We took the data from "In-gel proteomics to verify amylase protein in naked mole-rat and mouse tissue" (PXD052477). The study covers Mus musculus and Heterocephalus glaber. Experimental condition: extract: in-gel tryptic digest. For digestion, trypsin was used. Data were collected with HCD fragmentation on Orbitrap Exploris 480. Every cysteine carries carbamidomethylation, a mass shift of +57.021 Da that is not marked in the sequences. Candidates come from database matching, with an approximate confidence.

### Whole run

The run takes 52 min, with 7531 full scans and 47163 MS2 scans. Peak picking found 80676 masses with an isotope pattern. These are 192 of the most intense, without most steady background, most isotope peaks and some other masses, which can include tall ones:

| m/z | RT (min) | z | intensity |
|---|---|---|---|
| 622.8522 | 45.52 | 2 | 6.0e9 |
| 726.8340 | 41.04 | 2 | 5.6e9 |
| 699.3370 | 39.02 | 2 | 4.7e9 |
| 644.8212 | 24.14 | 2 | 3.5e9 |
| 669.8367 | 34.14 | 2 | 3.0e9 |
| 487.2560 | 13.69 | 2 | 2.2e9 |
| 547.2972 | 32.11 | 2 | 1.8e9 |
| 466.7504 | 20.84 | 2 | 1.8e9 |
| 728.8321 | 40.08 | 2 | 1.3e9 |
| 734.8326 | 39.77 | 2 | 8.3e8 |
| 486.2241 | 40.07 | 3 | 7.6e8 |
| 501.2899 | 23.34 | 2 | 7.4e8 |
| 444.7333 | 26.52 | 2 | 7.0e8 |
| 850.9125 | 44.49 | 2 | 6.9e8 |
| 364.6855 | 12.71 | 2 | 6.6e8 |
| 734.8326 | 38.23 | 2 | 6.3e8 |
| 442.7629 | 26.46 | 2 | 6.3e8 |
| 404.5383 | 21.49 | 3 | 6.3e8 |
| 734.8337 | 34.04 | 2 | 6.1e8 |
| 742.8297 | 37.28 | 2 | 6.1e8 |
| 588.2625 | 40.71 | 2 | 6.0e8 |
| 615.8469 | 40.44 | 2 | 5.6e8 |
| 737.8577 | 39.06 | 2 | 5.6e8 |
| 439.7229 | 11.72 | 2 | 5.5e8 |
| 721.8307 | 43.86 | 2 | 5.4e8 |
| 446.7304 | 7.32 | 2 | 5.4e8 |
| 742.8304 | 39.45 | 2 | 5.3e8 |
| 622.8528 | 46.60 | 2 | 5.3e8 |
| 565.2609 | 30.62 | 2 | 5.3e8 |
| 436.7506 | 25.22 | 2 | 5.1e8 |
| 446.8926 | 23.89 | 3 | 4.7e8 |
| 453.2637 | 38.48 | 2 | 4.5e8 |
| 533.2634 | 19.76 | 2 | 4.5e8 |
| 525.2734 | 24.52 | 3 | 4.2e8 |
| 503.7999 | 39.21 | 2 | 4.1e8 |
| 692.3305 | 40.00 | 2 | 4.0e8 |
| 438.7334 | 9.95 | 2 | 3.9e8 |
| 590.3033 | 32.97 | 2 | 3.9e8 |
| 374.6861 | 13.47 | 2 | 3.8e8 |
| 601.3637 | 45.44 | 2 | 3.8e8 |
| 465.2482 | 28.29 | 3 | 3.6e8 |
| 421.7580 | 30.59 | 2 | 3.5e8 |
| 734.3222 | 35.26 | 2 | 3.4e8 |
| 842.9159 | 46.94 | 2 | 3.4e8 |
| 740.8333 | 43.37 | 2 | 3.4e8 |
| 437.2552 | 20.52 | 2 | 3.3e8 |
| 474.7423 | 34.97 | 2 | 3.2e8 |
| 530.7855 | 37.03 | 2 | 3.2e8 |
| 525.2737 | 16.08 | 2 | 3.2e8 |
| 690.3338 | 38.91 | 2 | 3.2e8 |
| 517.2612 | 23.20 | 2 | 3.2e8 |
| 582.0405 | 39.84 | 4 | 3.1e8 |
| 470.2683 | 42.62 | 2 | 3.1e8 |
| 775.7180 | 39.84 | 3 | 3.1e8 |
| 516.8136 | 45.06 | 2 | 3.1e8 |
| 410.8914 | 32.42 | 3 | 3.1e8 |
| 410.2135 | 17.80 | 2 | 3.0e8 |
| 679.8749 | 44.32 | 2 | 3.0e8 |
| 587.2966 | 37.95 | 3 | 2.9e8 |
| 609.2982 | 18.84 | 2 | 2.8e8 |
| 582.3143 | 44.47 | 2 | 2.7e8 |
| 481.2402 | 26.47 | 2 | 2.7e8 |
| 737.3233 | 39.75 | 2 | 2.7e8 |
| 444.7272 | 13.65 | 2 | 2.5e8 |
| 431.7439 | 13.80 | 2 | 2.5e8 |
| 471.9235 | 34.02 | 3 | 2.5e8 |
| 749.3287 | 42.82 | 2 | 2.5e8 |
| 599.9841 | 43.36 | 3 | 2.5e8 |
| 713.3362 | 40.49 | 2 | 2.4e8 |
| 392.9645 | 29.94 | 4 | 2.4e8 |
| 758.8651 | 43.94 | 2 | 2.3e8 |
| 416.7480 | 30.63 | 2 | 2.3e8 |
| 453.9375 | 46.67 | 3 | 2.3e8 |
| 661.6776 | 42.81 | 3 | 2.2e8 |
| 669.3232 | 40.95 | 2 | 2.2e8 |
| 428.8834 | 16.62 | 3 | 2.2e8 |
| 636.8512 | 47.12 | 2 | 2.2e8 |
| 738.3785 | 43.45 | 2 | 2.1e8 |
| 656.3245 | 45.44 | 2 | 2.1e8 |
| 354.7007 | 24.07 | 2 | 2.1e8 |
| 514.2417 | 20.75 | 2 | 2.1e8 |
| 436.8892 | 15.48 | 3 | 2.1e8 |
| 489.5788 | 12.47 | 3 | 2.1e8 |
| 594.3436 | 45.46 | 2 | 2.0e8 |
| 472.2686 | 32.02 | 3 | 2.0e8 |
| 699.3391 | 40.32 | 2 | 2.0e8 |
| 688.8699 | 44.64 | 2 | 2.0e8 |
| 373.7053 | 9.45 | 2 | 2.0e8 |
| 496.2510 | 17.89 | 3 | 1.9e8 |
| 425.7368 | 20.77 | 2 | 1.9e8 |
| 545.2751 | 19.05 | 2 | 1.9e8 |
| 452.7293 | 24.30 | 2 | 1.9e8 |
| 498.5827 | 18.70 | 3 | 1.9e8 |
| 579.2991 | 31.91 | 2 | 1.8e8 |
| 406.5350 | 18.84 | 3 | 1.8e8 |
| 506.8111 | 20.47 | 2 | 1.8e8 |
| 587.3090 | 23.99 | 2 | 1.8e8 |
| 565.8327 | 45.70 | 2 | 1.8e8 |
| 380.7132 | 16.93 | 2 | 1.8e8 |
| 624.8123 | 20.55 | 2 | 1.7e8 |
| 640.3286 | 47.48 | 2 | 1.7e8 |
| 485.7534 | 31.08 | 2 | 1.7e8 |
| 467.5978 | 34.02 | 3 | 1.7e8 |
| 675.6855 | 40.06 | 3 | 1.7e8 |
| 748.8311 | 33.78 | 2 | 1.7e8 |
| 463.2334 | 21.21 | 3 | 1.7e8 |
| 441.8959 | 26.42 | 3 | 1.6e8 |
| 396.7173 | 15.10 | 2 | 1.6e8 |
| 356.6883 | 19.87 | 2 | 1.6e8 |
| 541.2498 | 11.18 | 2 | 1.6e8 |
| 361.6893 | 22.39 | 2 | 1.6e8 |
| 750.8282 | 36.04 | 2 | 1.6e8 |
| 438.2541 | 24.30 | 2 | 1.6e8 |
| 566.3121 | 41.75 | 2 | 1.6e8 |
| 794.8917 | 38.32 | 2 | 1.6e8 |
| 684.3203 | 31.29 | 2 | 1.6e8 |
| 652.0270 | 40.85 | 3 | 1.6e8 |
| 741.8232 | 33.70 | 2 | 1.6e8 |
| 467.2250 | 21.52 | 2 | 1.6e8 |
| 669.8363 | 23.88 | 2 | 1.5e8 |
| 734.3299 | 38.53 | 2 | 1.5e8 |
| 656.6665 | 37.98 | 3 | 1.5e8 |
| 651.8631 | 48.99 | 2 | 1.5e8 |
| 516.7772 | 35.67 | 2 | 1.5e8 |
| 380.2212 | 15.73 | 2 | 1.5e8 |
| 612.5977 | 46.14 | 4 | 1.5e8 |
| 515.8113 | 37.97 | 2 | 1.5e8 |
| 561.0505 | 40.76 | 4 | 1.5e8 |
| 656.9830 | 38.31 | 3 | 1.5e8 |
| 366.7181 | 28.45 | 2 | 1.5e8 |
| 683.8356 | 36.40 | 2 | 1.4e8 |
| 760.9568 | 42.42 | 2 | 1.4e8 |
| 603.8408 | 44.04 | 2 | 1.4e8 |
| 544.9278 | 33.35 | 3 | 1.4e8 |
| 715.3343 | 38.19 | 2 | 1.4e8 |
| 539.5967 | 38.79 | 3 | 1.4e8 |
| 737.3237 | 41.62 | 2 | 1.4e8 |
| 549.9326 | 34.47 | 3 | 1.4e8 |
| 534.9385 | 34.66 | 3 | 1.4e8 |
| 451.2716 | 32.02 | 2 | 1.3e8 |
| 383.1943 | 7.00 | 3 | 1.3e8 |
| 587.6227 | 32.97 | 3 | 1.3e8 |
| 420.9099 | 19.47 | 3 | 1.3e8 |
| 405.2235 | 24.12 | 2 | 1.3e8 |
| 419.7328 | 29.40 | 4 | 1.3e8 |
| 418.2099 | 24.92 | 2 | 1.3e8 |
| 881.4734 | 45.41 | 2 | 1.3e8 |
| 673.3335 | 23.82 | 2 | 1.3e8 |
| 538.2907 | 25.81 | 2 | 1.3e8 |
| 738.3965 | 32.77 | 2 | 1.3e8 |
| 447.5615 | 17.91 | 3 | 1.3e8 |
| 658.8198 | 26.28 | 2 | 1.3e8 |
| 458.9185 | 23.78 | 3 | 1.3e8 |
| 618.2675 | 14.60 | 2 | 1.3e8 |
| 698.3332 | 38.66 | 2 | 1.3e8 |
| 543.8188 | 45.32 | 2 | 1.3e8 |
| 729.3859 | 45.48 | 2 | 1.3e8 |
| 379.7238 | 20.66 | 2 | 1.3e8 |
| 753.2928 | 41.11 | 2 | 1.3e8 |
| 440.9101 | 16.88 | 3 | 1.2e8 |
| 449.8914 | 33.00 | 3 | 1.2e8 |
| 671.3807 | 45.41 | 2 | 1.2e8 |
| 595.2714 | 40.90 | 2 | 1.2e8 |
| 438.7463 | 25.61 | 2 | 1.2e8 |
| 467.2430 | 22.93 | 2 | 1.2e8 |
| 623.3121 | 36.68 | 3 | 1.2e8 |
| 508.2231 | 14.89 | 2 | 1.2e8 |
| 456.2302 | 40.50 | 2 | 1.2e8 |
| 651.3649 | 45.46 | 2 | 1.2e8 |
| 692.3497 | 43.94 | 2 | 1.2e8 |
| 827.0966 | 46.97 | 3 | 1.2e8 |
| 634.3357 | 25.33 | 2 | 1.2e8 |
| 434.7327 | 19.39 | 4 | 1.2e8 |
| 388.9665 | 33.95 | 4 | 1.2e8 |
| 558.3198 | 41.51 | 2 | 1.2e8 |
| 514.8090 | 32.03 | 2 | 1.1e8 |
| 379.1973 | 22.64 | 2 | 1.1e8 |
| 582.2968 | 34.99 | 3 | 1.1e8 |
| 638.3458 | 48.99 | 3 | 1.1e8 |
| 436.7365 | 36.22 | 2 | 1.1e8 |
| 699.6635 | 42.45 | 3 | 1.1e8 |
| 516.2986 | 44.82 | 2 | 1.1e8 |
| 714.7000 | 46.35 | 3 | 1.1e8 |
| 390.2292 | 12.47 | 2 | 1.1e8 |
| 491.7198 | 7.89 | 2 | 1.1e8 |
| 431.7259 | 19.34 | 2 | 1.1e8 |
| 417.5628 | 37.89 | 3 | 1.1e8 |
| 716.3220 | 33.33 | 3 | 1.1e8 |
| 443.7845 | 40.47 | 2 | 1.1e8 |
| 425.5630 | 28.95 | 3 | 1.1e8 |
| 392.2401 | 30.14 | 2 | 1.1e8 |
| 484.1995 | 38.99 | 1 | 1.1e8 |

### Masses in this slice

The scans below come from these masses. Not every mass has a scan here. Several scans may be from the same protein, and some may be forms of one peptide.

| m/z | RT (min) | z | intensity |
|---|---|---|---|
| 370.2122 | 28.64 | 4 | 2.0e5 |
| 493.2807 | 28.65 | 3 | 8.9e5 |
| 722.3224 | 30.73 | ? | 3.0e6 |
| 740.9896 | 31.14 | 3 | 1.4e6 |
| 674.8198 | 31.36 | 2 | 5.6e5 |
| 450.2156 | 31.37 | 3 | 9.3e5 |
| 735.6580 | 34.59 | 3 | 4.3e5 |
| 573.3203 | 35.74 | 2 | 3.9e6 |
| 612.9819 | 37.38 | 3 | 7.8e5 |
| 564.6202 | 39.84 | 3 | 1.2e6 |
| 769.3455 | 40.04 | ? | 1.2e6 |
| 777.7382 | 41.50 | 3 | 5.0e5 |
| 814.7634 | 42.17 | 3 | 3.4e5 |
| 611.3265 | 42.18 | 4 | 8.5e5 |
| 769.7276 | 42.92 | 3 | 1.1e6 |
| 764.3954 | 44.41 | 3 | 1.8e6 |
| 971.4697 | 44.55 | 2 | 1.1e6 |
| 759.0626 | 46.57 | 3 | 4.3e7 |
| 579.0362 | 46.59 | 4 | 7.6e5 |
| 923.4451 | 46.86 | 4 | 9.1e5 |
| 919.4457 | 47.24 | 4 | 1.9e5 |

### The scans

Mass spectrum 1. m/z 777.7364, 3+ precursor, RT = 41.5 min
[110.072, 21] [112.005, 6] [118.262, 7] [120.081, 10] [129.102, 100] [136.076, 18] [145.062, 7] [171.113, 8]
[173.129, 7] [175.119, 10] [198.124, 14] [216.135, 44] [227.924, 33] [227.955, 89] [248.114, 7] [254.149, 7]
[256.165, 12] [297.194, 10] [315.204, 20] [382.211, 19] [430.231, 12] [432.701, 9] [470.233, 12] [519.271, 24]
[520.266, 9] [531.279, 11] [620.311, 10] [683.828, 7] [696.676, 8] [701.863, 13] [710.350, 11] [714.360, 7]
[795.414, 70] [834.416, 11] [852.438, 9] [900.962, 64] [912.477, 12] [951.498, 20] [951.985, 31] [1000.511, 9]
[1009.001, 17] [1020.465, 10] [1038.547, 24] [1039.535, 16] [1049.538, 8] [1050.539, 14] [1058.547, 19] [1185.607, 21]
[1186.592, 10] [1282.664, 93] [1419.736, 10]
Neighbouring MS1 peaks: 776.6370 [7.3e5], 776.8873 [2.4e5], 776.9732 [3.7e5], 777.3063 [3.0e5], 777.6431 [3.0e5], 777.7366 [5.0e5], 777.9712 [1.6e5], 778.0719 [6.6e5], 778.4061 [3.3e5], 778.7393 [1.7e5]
Fragment matches: 175.119 y1, 795.414 y7, 1038.547 y10, 1185.607 y11, 1282.664 y12, 1419.736 y13, 710.350 y13++, 852.438 y16++, 900.962 y17++, 951.498 y18++, 1009.001 y19++, 1058.547 y20++, 216.135 b2, 315.204 b3, 430.231 b4, 531.279 b5, 912.477 b9, 1049.538 b10, 198.124 b2-H2O, 297.194 b3-H2O, 145.062 int GS, 254.149 int PGV, 382.211 int PGVQ, 519.271 int PGVQH, 110.072 immonium H, 120.081 immonium F, 136.076 immonium Y
Candidate: SKVDTPGVQHPFGSVPFGYGVR (very strong, 99%)
From: Sterol 26-hydroxylase, mitochondrial (CYP27A1, A0A0P6J7U6, Heterocephalus glaber)

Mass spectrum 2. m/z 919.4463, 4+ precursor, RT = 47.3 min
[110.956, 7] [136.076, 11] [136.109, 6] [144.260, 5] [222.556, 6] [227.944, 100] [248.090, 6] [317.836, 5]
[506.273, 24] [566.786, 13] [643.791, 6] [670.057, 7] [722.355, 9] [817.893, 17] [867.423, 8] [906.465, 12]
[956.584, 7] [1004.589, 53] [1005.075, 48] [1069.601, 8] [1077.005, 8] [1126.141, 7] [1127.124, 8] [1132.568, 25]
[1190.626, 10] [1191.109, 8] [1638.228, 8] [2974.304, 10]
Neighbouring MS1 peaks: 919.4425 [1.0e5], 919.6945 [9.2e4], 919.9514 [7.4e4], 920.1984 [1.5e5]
Fragment matches: 506.273 y4, 722.355 y6, 906.465 y8, 1132.568 y10, 566.786 y10++, 817.893 b16++, 867.423 b17++, 1077.005 b21++, 136.076 immonium Y
Candidate: MKGYSFGHPSSVAGEVVFNTGLGGYPEALTDPAYR (weak, 60%)
From: Carbamoyl-phosphate synthase [ammonia], mitochondrial (CPS1, A0A0P6J923, Heterocephalus glaber), if the peptide is right

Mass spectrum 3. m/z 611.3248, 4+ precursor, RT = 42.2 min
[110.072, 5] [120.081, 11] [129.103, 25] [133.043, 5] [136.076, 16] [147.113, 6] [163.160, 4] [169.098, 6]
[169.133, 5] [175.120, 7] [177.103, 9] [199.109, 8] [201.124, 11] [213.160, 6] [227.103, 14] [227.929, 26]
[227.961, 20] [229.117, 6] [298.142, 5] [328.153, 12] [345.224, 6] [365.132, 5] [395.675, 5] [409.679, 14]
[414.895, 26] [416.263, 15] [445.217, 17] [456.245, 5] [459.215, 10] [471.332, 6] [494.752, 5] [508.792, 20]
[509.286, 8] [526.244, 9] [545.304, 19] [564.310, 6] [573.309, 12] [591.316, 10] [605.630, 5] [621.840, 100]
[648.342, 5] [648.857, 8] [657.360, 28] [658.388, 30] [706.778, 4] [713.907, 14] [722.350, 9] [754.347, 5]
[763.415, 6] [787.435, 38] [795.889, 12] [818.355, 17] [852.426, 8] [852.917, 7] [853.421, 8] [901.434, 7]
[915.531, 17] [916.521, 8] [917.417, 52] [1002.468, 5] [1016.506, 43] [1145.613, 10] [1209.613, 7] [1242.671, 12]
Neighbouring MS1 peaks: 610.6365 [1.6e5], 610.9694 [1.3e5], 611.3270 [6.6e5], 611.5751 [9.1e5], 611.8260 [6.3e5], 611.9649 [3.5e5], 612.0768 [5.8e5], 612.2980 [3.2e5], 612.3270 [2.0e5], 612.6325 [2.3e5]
Fragment matches: 175.120 y1, 345.224 y3, 416.263 y4, 545.304 y5, 658.388 y6, 787.435 y7, 915.531 y8, 508.792 y9++, 1145.613 y10, 573.309 y10++, 1242.671 y11, 621.840 y11++, 414.895 y11+++, 657.360 y12++, 713.907 y13++, 509.286 y14+++, 526.244 b4, 818.355 b6, 409.679 b6++, 917.417 b7, 459.215 b7++, 1016.506 b8, 564.310 y10-H2O++, 648.342 y12-H2O++, 853.421 b7-CH4SO, 169.098 int AP, 199.109 int PE-CO, 201.124 int EV-CO, 213.160 int VL, 227.103 int PE, 229.117 int EV, 298.142 int APE, 328.153 int PET, 456.245 int PETK, 110.072 immonium H, 136.076 immonium Y
Candidate: LM(+15.99)QHYEVVLAPETKELEAVAR (very strong, 99%)
From: Sterol 26-hydroxylase, mitochondrial (CYP27A1, A0A0P6J7U6, Heterocephalus glaber)

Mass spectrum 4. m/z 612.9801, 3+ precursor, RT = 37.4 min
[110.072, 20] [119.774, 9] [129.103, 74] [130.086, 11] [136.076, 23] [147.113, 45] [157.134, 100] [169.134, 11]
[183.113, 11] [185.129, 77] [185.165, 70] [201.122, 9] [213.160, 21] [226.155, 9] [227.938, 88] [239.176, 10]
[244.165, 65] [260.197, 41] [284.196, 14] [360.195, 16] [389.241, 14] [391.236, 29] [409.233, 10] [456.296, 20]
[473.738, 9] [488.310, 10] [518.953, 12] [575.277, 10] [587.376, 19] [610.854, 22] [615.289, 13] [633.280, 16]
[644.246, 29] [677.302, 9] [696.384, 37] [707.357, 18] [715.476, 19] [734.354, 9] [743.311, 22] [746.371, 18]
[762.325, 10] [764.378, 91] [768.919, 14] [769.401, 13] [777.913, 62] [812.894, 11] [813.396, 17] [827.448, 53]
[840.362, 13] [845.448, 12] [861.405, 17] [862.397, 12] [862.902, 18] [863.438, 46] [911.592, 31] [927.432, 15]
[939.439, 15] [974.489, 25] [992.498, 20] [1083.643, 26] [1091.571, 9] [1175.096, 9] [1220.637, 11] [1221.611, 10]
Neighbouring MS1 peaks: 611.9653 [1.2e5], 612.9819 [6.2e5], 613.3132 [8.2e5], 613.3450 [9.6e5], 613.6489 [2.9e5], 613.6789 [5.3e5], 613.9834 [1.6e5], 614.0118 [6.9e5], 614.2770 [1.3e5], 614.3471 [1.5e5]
Fragment matches: 147.113 y1, 244.165 y2, 391.236 y3, 707.357 y6, 764.378 y7, 863.438 y8, 992.498 y9, 1091.571 y10, 812.894 y14++, 213.160 b2, 360.195 b3, 746.371 b6, 845.448 b7, 974.489 b8, 129.103 y1-H2O, 130.086 y1-NH3, 226.155 y2-H2O, 827.448 b7-H2O, 185.165 a2, 813.396 y14++ 13C
Candidate: IVM(+15.99)EKEVEVGGCVFPK (very strong, 99%)
From: Sterol 26-hydroxylase, mitochondrial (CYP27A1, A0A0P6J7U6, Heterocephalus glaber)
Probable second peptide in the scan: ALVYGNHGDPVKVVELK/3 at m/z 613.35, with 185.129 b2, 260.197 y2, 284.196 b3, 389.241 y3, 488.310 y4, 587.376 y5, 715.476 y6, 911.592 y8, 927.432 b9, 1083.643 y10

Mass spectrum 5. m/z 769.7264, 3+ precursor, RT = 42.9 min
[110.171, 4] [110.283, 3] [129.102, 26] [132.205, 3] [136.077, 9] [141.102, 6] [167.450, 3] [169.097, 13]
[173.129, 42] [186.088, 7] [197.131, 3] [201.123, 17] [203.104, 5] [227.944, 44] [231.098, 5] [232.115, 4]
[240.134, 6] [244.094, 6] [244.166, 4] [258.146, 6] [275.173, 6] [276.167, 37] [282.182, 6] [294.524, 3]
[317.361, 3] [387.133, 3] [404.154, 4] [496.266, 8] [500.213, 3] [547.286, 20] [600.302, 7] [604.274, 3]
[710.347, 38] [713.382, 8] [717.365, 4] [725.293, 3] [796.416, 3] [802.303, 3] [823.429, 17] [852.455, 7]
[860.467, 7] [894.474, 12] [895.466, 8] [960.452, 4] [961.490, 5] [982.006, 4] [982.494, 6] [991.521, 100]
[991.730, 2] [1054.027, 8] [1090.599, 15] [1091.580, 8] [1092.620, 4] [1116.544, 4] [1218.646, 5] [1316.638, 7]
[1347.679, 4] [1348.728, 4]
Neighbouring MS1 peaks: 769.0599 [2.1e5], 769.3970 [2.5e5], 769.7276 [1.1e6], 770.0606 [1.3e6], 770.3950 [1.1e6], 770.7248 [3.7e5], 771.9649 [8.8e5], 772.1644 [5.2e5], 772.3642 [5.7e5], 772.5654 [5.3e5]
Fragment matches: 276.167 y2, 547.286 y5, 710.347 y6, 823.429 y7, 894.474 y8, 991.521 y9, 496.266 y9++, 1090.599 y10, 852.455 y15++, 961.490 y16++, 1054.027 y18++, 201.123 b2, 258.146 b3, 604.274 b5, 717.365 b6, 960.452 b8, 1316.638 b11, 240.134 b3-H2O, 173.129 a2, 141.102 int PA-CO, 169.097 int PA, 186.088 int GQ, 197.131 int VP, 244.094 int NE, 282.182 int PAI, 136.077 immonium Y
Candidate: SLGQW(+31.99)LNEEKVPAIYGVDTR (strong, 90%)
From: Carbamoyl-phosphate synthase [ammonia], mitochondrial (CPS1, A0A0P6J923, Heterocephalus glaber)

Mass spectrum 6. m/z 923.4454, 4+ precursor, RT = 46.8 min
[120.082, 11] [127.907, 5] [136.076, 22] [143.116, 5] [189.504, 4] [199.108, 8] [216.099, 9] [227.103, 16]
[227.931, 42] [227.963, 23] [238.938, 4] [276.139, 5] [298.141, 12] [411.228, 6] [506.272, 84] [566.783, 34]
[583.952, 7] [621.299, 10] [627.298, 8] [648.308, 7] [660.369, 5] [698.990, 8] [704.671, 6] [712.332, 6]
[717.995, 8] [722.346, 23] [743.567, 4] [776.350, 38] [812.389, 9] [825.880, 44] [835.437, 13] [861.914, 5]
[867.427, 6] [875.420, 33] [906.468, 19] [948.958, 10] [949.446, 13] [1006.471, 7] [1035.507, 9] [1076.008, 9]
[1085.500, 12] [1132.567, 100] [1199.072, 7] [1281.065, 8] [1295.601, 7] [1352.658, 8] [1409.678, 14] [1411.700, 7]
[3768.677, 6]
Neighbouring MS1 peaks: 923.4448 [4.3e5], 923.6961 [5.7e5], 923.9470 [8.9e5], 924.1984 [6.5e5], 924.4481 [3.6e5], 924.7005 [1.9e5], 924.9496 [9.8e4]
Fragment matches: 506.272 y4, 621.299 y5, 722.346 y6, 835.437 y7, 906.468 y8, 1035.507 y9, 1132.567 y10, 566.783 y10++, 1295.601 y11, 648.308 y11++, 1352.658 y12, 1409.678 y13, 1199.072 y23++, 276.139 b2, 776.350 b15++, 825.880 b16++, 875.420 b17++, 583.952 b17+++, 948.958 b18++, 704.671 b20+++, 1076.008 b21-H2O++, 199.108 int PE-CO, 216.099 int NT, 227.103 int PE, 298.141 int PEA, 627.298 int PEALTD, 120.082 immonium F, 136.076 immonium Y
Candidate: M(+15.99)KGYSFGHPSSVAGEVVFNTGLGGYPEALTDPAYR (very strong, 99%)
From: Carbamoyl-phosphate synthase [ammonia], mitochondrial (CPS1, A0A0P6J923, Heterocephalus glaber)

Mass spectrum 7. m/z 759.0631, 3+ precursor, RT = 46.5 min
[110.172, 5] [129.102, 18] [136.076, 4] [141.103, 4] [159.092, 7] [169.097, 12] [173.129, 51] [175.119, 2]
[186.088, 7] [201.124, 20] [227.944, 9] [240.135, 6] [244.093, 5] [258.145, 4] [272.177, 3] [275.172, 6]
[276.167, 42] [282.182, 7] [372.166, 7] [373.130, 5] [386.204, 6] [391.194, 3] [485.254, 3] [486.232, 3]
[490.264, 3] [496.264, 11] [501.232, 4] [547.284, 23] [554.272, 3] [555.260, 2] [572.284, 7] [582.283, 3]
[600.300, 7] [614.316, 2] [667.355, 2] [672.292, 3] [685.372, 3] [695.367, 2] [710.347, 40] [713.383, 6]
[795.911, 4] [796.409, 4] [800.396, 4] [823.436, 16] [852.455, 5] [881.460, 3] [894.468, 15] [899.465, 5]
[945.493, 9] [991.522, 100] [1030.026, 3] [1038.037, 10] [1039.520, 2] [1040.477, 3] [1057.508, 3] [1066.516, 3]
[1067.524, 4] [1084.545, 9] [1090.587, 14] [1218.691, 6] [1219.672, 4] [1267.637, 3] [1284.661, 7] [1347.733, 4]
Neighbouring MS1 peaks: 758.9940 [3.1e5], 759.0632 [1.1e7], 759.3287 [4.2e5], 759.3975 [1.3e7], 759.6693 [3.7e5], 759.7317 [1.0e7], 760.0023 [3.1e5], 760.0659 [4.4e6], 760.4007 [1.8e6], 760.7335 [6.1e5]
Against scan 5, this peptide measures about 31.99 Da lighter. The peaks in common include scan 5's y5, y6, y7, y8, y9, y9++, y10 and y15++. Shifted by that mass, divided by the ion's charge: that scan's b5 to 572.284, b6 to 685.372, b11 to 1284.661, y16++ to 945.493, y18++ to 1038.037.
Fragment matches: 175.119 y1, 276.167 y2, 391.194 y3, 490.264 y4, 547.284 y5, 710.347 y6, 823.436 y7, 894.468 y8, 991.522 y9, 496.264 y9++, 1090.587 y10, 1218.691 y11, 1347.733 y12, 795.911 y14++, 852.455 y15++, 945.493 y16++, 1038.037 y18++, 201.124 b2, 258.145 b3, 386.204 b4, 572.284 b5, 685.372 b6, 1284.661 b11, 240.135 b3-H2O, 554.272 b5-H2O, 555.260 b5-NH3, 667.355 b6-H2O, 1040.477 b9-NH3, 1267.637 b11-NH3, 173.129 a2, 141.103 int PA-CO, 169.097 int PA, 186.088 int GQ, 244.093 int NE, 282.182 int PAI, 372.166 int GQW, 485.254 int LGQW, 501.232 int NEEK, 136.076 immonium Y, 159.092 immonium W, 796.409 y14++ 13C
Candidate: SLGQWLNEEKVPAIYGVDTR (very strong, 99%)
From: Carbamoyl-phosphate synthase [ammonia], mitochondrial (CPS1, A0A0P6J923, Heterocephalus glaber)

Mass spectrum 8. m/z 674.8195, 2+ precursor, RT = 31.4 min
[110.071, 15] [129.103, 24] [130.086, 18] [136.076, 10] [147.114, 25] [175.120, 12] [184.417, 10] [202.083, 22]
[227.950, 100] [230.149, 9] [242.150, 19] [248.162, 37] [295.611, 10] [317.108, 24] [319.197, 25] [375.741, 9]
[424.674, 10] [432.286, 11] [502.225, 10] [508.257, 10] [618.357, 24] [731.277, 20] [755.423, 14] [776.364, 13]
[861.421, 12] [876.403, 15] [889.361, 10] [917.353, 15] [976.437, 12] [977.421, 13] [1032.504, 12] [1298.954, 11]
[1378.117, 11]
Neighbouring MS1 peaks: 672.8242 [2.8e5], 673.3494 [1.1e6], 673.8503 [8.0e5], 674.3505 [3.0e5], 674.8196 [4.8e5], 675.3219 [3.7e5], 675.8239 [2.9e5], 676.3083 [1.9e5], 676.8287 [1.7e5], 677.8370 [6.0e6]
Fragment matches: 147.114 y1, 248.162 y2, 319.197 y3, 432.286 y4, 618.357 y5, 755.423 y6, 202.083 b2, 317.108 b3, 731.277 b6, 917.353 b7, 129.103 y1-H2O, 130.086 y1-NH3, 230.149 y2-H2O, 508.257 y8-NH3++, 889.361 a7, 110.071 immonium H, 136.076 immonium Y
Candidate: SNDYNHWLATK (very strong, 99%)
From: Carbamoyl-phosphate synthase [ammonia], mitochondrial (CPS1, A0A0P6J923, Heterocephalus glaber)

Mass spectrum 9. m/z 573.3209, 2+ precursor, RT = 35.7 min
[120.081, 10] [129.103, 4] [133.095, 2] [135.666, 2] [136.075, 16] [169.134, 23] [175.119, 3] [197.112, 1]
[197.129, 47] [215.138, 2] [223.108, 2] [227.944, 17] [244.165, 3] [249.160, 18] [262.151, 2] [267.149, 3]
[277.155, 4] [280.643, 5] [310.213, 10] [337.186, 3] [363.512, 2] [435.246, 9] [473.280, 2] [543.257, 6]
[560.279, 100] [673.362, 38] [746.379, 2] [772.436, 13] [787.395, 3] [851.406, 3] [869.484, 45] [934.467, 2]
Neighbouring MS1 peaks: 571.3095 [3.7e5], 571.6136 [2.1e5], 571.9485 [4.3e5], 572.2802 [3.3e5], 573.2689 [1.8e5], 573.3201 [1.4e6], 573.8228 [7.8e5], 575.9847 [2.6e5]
Fragment matches: 175.119 y1, 262.151 y2, 560.279 y5, 280.643 y5++, 673.362 y6, 337.186 y6++, 772.436 y7, 869.484 y8, 435.246 y8++, 277.155 b2, 473.280 b4, 543.257 y5-NH3, 249.160 a2, 169.134 int PV-CO, 197.129 int PV, 310.213 int PVI, 136.075 immonium Y
Candidate: LYPVIPSNSR (very strong, 99%)
From: Sterol 26-hydroxylase, mitochondrial (CYP27A1, A0A0P6J7U6, Heterocephalus glaber)

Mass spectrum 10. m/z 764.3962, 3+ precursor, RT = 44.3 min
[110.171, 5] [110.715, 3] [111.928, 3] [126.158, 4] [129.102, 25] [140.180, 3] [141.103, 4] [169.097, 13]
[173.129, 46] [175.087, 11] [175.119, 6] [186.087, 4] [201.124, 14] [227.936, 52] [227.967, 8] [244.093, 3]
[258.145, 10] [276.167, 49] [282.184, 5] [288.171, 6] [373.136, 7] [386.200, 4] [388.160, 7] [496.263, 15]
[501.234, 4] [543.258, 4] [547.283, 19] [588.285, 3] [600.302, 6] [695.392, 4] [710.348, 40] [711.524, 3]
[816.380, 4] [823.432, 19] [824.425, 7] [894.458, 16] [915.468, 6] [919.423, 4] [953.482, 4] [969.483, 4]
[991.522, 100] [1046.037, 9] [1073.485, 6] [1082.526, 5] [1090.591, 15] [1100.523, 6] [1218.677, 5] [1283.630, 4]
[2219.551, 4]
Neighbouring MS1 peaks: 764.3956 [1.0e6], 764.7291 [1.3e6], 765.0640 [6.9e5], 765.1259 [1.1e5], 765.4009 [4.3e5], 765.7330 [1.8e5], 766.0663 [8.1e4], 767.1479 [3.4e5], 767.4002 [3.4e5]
Compared with scan 7, this peptide measures about 16.00 Da heavier. Recurring here: scan 7's y5, y6, y7, y8, y9, y9++, y10 and y11. Shifted by that mass, divided by the ion's charge: scan 7's b5 to 588.285, y16++ to 953.482, y18++ to 1046.037.
Fragment matches: 175.119 y1, 276.167 y2, 547.283 y5, 710.348 y6, 823.432 y7, 894.458 y8, 991.522 y9, 496.263 y9++, 1090.591 y10, 1218.677 y11, 953.482 y16++, 1046.037 y18++, 201.124 b2, 258.145 b3, 386.200 b4, 588.285 b5, 1073.485 b9, 1283.630 b11-NH3, 173.129 a2, 141.103 int PA-CO, 169.097 int PA, 186.087 int GQ, 244.093 int NE, 282.184 int PAI, 373.136 int NEE, 388.160 int GQW(+15.99), 501.234 int NEEK
Candidate: SLGQW(+15.99)LNEEKVPAIYGVDTR (strong, 90%)
From: Carbamoyl-phosphate synthase [ammonia], mitochondrial (CPS1, A0A0P6J923, Heterocephalus glaber)

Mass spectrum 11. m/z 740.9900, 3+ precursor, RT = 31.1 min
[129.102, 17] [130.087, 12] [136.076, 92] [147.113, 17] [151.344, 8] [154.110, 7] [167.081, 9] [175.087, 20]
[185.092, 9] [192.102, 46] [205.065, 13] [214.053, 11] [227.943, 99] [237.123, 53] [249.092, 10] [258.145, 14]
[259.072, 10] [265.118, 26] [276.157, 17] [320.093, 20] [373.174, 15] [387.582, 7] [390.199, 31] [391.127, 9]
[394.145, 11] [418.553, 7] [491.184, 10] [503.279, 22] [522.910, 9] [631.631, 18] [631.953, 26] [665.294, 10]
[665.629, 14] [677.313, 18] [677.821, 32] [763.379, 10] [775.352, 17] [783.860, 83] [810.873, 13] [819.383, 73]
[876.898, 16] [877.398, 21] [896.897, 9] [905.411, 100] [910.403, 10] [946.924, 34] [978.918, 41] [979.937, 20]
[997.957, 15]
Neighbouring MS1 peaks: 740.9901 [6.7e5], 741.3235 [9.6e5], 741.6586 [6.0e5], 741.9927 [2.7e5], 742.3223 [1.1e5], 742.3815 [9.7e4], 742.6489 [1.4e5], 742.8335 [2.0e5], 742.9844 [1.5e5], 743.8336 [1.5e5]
Fragment matches: 147.113 y1, 276.157 y2, 390.199 y3, 503.279 y4, 677.821 y10++, 783.860 y12++, 819.383 y13++, 876.898 y14++, 905.411 y15++, 978.918 y16++, 265.118 b2, 129.102 y1-H2O, 130.087 y1-NH3, 258.145 y2-H2O, 373.174 y3-NH3, 775.352 y12-NH3++, 810.873 y13-NH3++, 896.897 y15-NH3++, 946.924 y16-CH4SO++, 394.145 b3-H2O, 237.123 a2, 205.065 int M(+15.99)G, 249.092 int TM(+15.99), 320.093 int M(+15.99)GD, 391.127 int M(+15.99)GDA, 136.076 immonium Y, 877.398 y14++ 13C
Candidate: YTM(+15.99)GDAPDFDRSQW(+31.99)LNEK (moderate, 80%)
From: Glutathione S-transferase Mu 1 (Gstm1, P10649, Mus musculus), if the peptide is right

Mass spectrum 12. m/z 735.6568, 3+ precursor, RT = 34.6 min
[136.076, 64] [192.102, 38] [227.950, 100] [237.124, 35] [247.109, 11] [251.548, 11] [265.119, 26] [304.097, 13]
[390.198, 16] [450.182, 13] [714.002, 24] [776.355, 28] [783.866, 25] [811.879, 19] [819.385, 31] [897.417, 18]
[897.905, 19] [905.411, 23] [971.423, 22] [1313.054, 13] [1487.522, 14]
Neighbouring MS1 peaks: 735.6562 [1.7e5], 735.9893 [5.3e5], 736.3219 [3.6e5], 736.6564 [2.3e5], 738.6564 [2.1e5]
Fragment matches: 390.198 y3, 783.866 y12++, 819.385 y13++, 905.411 y15++, 265.119 b2, 247.109 b2-H2O, 237.124 a2, 304.097 int MGD, 136.076 immonium Y
Candidate: YTMGDAPDFDRSQW(+31.99)LNEK (very weak, 35%)
From: Glutathione S-transferase Mu 1 (Gstm1, P10649, Mus musculus), if the peptide is right

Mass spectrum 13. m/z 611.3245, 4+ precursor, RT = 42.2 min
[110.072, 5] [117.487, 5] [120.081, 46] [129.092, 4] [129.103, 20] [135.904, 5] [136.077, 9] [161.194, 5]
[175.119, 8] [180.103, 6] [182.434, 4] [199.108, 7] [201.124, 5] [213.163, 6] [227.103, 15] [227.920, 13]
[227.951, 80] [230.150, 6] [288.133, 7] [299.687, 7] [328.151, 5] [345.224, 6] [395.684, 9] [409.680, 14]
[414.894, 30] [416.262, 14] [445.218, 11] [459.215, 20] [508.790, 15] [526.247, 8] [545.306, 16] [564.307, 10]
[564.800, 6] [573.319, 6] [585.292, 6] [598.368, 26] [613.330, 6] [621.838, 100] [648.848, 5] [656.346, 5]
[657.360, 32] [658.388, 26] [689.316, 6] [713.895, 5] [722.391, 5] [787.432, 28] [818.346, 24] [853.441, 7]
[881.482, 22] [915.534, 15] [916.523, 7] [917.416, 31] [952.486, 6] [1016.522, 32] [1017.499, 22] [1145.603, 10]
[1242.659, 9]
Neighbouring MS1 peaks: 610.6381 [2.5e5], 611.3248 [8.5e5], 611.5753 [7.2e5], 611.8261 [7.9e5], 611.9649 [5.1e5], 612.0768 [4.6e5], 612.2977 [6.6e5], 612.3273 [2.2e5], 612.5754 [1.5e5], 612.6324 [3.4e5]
The same precursor as scan 3 and at about the same time. Recurring here: scan 3's y9++, y10, y10++, y11, y11++, y11+++, y12++ and y13++.
Fragment matches: 175.119 y1, 345.224 y3, 416.262 y4, 545.306 y5, 658.388 y6, 787.432 y7, 915.534 y8, 508.790 y9++, 1145.603 y10, 573.319 y10++, 1242.659 y11, 621.838 y11++, 414.894 y11+++, 657.360 y12++, 713.895 y13++, 526.247 b4, 689.316 b5, 818.346 b6, 409.680 b6++, 917.416 b7, 459.215 b7++, 564.307 y10-H2O++, 564.800 y10-NH3++, 613.330 y11-NH3++, 648.848 y12-NH3++, 952.486 b8-CH4SO, 199.108 int PE-CO, 227.103 int PE, 230.150 int TK, 328.151 int PET, 585.292 int PETKE, 110.072 immonium H, 136.077 immonium Y
Candidate: LM(+15.99)QHYEVVLAPETKELEAVAR (very strong, 99%)
From: Sterol 26-hydroxylase, mitochondrial (CYP27A1, A0A0P6J7U6, Heterocephalus glaber)

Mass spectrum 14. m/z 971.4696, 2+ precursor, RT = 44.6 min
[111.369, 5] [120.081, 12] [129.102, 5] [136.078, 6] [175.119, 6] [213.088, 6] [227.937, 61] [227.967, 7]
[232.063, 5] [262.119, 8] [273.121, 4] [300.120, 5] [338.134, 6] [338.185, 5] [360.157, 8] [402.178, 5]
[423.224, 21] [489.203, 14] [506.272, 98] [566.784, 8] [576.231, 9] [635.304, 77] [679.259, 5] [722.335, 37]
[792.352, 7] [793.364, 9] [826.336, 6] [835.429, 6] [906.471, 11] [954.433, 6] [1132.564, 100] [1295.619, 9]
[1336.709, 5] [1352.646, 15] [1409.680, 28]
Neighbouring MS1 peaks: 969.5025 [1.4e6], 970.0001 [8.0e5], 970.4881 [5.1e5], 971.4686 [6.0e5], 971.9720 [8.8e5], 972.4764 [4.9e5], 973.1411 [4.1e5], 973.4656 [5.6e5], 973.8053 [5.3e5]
Against scan 6, the neutral mass is about 1748.83 Da lighter. Recurring here: that scan's y4, y7, y8, y10, y10++, y11, y12 and y13.
Fragment matches: 175.119 y1, 338.185 y2, 506.272 y4, 835.429 y7, 906.471 y8, 1132.564 y10, 566.784 y10++, 1295.619 y11, 1352.646 y12, 1409.680 y13, 262.119 b2, 402.178 b4-H2O, 213.088 int DP, 273.121 int NTG, 120.081 immonium F, 136.078 immonium Y
Candidate: FNTGLGGYPEALTDPAYR (very strong, 99%)
From: Carbamoyl-phosphate synthase [ammonia], mitochondrial (CPS1, A0A0P6J923, Heterocephalus glaber)

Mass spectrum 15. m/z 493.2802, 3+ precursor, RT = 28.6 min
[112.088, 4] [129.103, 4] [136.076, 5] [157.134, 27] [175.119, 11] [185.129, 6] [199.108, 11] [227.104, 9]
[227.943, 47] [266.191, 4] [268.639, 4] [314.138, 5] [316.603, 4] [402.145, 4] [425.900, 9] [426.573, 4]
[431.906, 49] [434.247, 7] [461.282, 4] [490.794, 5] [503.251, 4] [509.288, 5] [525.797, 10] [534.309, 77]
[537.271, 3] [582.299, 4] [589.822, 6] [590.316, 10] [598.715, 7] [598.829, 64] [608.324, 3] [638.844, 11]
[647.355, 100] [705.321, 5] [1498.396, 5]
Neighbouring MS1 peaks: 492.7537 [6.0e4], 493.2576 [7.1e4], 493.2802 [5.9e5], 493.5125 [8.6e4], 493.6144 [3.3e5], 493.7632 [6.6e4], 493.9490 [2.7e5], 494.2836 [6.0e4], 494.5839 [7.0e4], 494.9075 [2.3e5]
Fragment matches: 175.119 y1, 434.247 y7++, 490.794 y8++, 534.309 y9++, 598.829 y10++, 647.355 y11++, 431.906 y11+++, 185.129 b2, 525.797 y9-NH3++, 589.822 y10-H2O++, 590.316 y10-NH3++, 638.844 y11-NH3++, 157.134 a2, 199.108 int PE-CO, 227.104 int PE, 112.088 immonium R-NH3
Candidate: ALPESLSQHALRR (very strong, 99%)
From: N(G),N(G)-dimethylarginine dimethylaminohydrolase 1 (Ddah1, A0AAX6P1C4, Heterocephalus glaber)

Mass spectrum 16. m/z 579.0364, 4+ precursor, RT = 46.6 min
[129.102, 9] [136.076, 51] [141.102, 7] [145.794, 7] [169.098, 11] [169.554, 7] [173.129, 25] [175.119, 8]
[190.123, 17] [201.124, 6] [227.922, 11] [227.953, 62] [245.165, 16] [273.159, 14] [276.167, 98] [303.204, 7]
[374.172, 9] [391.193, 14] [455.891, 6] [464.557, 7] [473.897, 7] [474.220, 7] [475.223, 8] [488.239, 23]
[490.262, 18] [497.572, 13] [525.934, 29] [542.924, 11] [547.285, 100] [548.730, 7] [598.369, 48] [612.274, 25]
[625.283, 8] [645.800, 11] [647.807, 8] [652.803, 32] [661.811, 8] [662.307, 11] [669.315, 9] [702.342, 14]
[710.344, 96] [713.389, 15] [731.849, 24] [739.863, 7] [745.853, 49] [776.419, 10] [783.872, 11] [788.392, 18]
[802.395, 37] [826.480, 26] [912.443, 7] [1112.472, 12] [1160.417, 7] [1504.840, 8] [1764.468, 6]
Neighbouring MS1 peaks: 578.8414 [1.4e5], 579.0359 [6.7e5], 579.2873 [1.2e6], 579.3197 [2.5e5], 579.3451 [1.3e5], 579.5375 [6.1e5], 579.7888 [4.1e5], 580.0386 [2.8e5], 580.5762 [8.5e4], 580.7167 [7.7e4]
Compared with scan 7, the neutral mass is about 37.95 Da heavier. The peaks in common include that scan's b2, y1, y2, y3, y4, y5 and y6.
Fragment matches: 175.119 y1, 276.167 y2, 391.193 y3, 490.262 y4, 547.285 y5, 710.344 y6, 201.124 b2, 612.274 b10++, 661.811 b11++, 745.853 b13++, 802.395 b14++, 912.443 b16++, 652.803 b11-H2O++, 173.129 a2, 141.102 int PA-CO, 169.098 int PA, 136.076 immonium Y, 662.307 b11++ 13C
Candidate: SLGQWLNEEKVPAIYGVDTR, carrying a calcium ion in place of two protons (+37.947 Da) at an undetermined site (strong, 90%)
From: Carbamoyl-phosphate synthase [ammonia], mitochondrial (CPS1, A0A0P6J923, Heterocephalus glaber)

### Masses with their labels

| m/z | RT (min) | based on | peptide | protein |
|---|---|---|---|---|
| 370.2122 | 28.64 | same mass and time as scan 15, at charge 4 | ALPESLSQHALRR | Ddah1 |
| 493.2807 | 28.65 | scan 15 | ALPESLSQHALRR | Ddah1 |
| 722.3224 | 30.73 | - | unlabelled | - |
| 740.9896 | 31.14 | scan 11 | YTM(+15.99)GDAPDFDRSQW(+31.99)LNEK (uncertain) | Gstm1, if the peptide is right |
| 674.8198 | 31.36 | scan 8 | SNDYNHWLATK | CPS1 |
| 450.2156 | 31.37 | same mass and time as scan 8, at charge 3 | SNDYNHWLATK | CPS1 |
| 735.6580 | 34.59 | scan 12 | YTMGDAPDFDRSQW(+31.99)LNEK (only a guess) | Gstm1, if the peptide is right |
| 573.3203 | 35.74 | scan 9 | LYPVIPSNSR | CYP27A1 |
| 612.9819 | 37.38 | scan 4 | IVM(+15.99)EKEVEVGGCVFPK | CYP27A1 |
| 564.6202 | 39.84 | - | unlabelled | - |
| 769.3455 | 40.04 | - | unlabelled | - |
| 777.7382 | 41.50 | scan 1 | SKVDTPGVQHPFGSVPFGYGVR | CYP27A1 |
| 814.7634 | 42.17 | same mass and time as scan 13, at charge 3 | LM(+15.99)QHYEVVLAPETKELEAVAR | CYP27A1 |
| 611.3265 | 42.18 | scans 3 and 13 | LM(+15.99)QHYEVVLAPETKELEAVAR | CYP27A1 |
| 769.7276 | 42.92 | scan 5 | SLGQW(+31.99)LNEEKVPAIYGVDTR | CPS1 |
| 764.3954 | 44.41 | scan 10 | SLGQW(+15.99)LNEEKVPAIYGVDTR | CPS1 |
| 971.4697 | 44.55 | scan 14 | FNTGLGGYPEALTDPAYR | CPS1 |
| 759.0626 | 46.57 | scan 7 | SLGQWLNEEKVPAIYGVDTR | CPS1 |
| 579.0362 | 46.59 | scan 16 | SLGQWLNEEKVPAIYGVDTR plus a calcium ion in place of two protons (+37.947 Da), site not determined | CPS1 |
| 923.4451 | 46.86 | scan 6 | M(+15.99)KGYSFGHPSSVAGEVVFNTGLGGYPEALTDPAYR | CPS1 |
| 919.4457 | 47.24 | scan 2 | MKGYSFGHPSSVAGEVVFNTGLGGYPEALTDPAYR (uncertain) | CPS1, if the peptide is right |

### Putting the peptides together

- Scans 1, 3, 4, 9 and 13: 4 peptides of Sterol 26-hydroxylase, mitochondrial (CYP27A1, A0A0P6J7U6, Heterocephalus glaber). These scans cover residues 399-424, 457-478 and 497-517 of its 535 residues.
- Scans 5, 6, 7, 8, 10, 14 and 16: 4 peptides of Carbamoyl-phosphate synthase [ammonia], mitochondrial (CPS1, A0A0P6J923, Heterocephalus glaber). These scans cover residues 57-91 and 138-168 of its 1501 residues. Scan 2 may belong here too.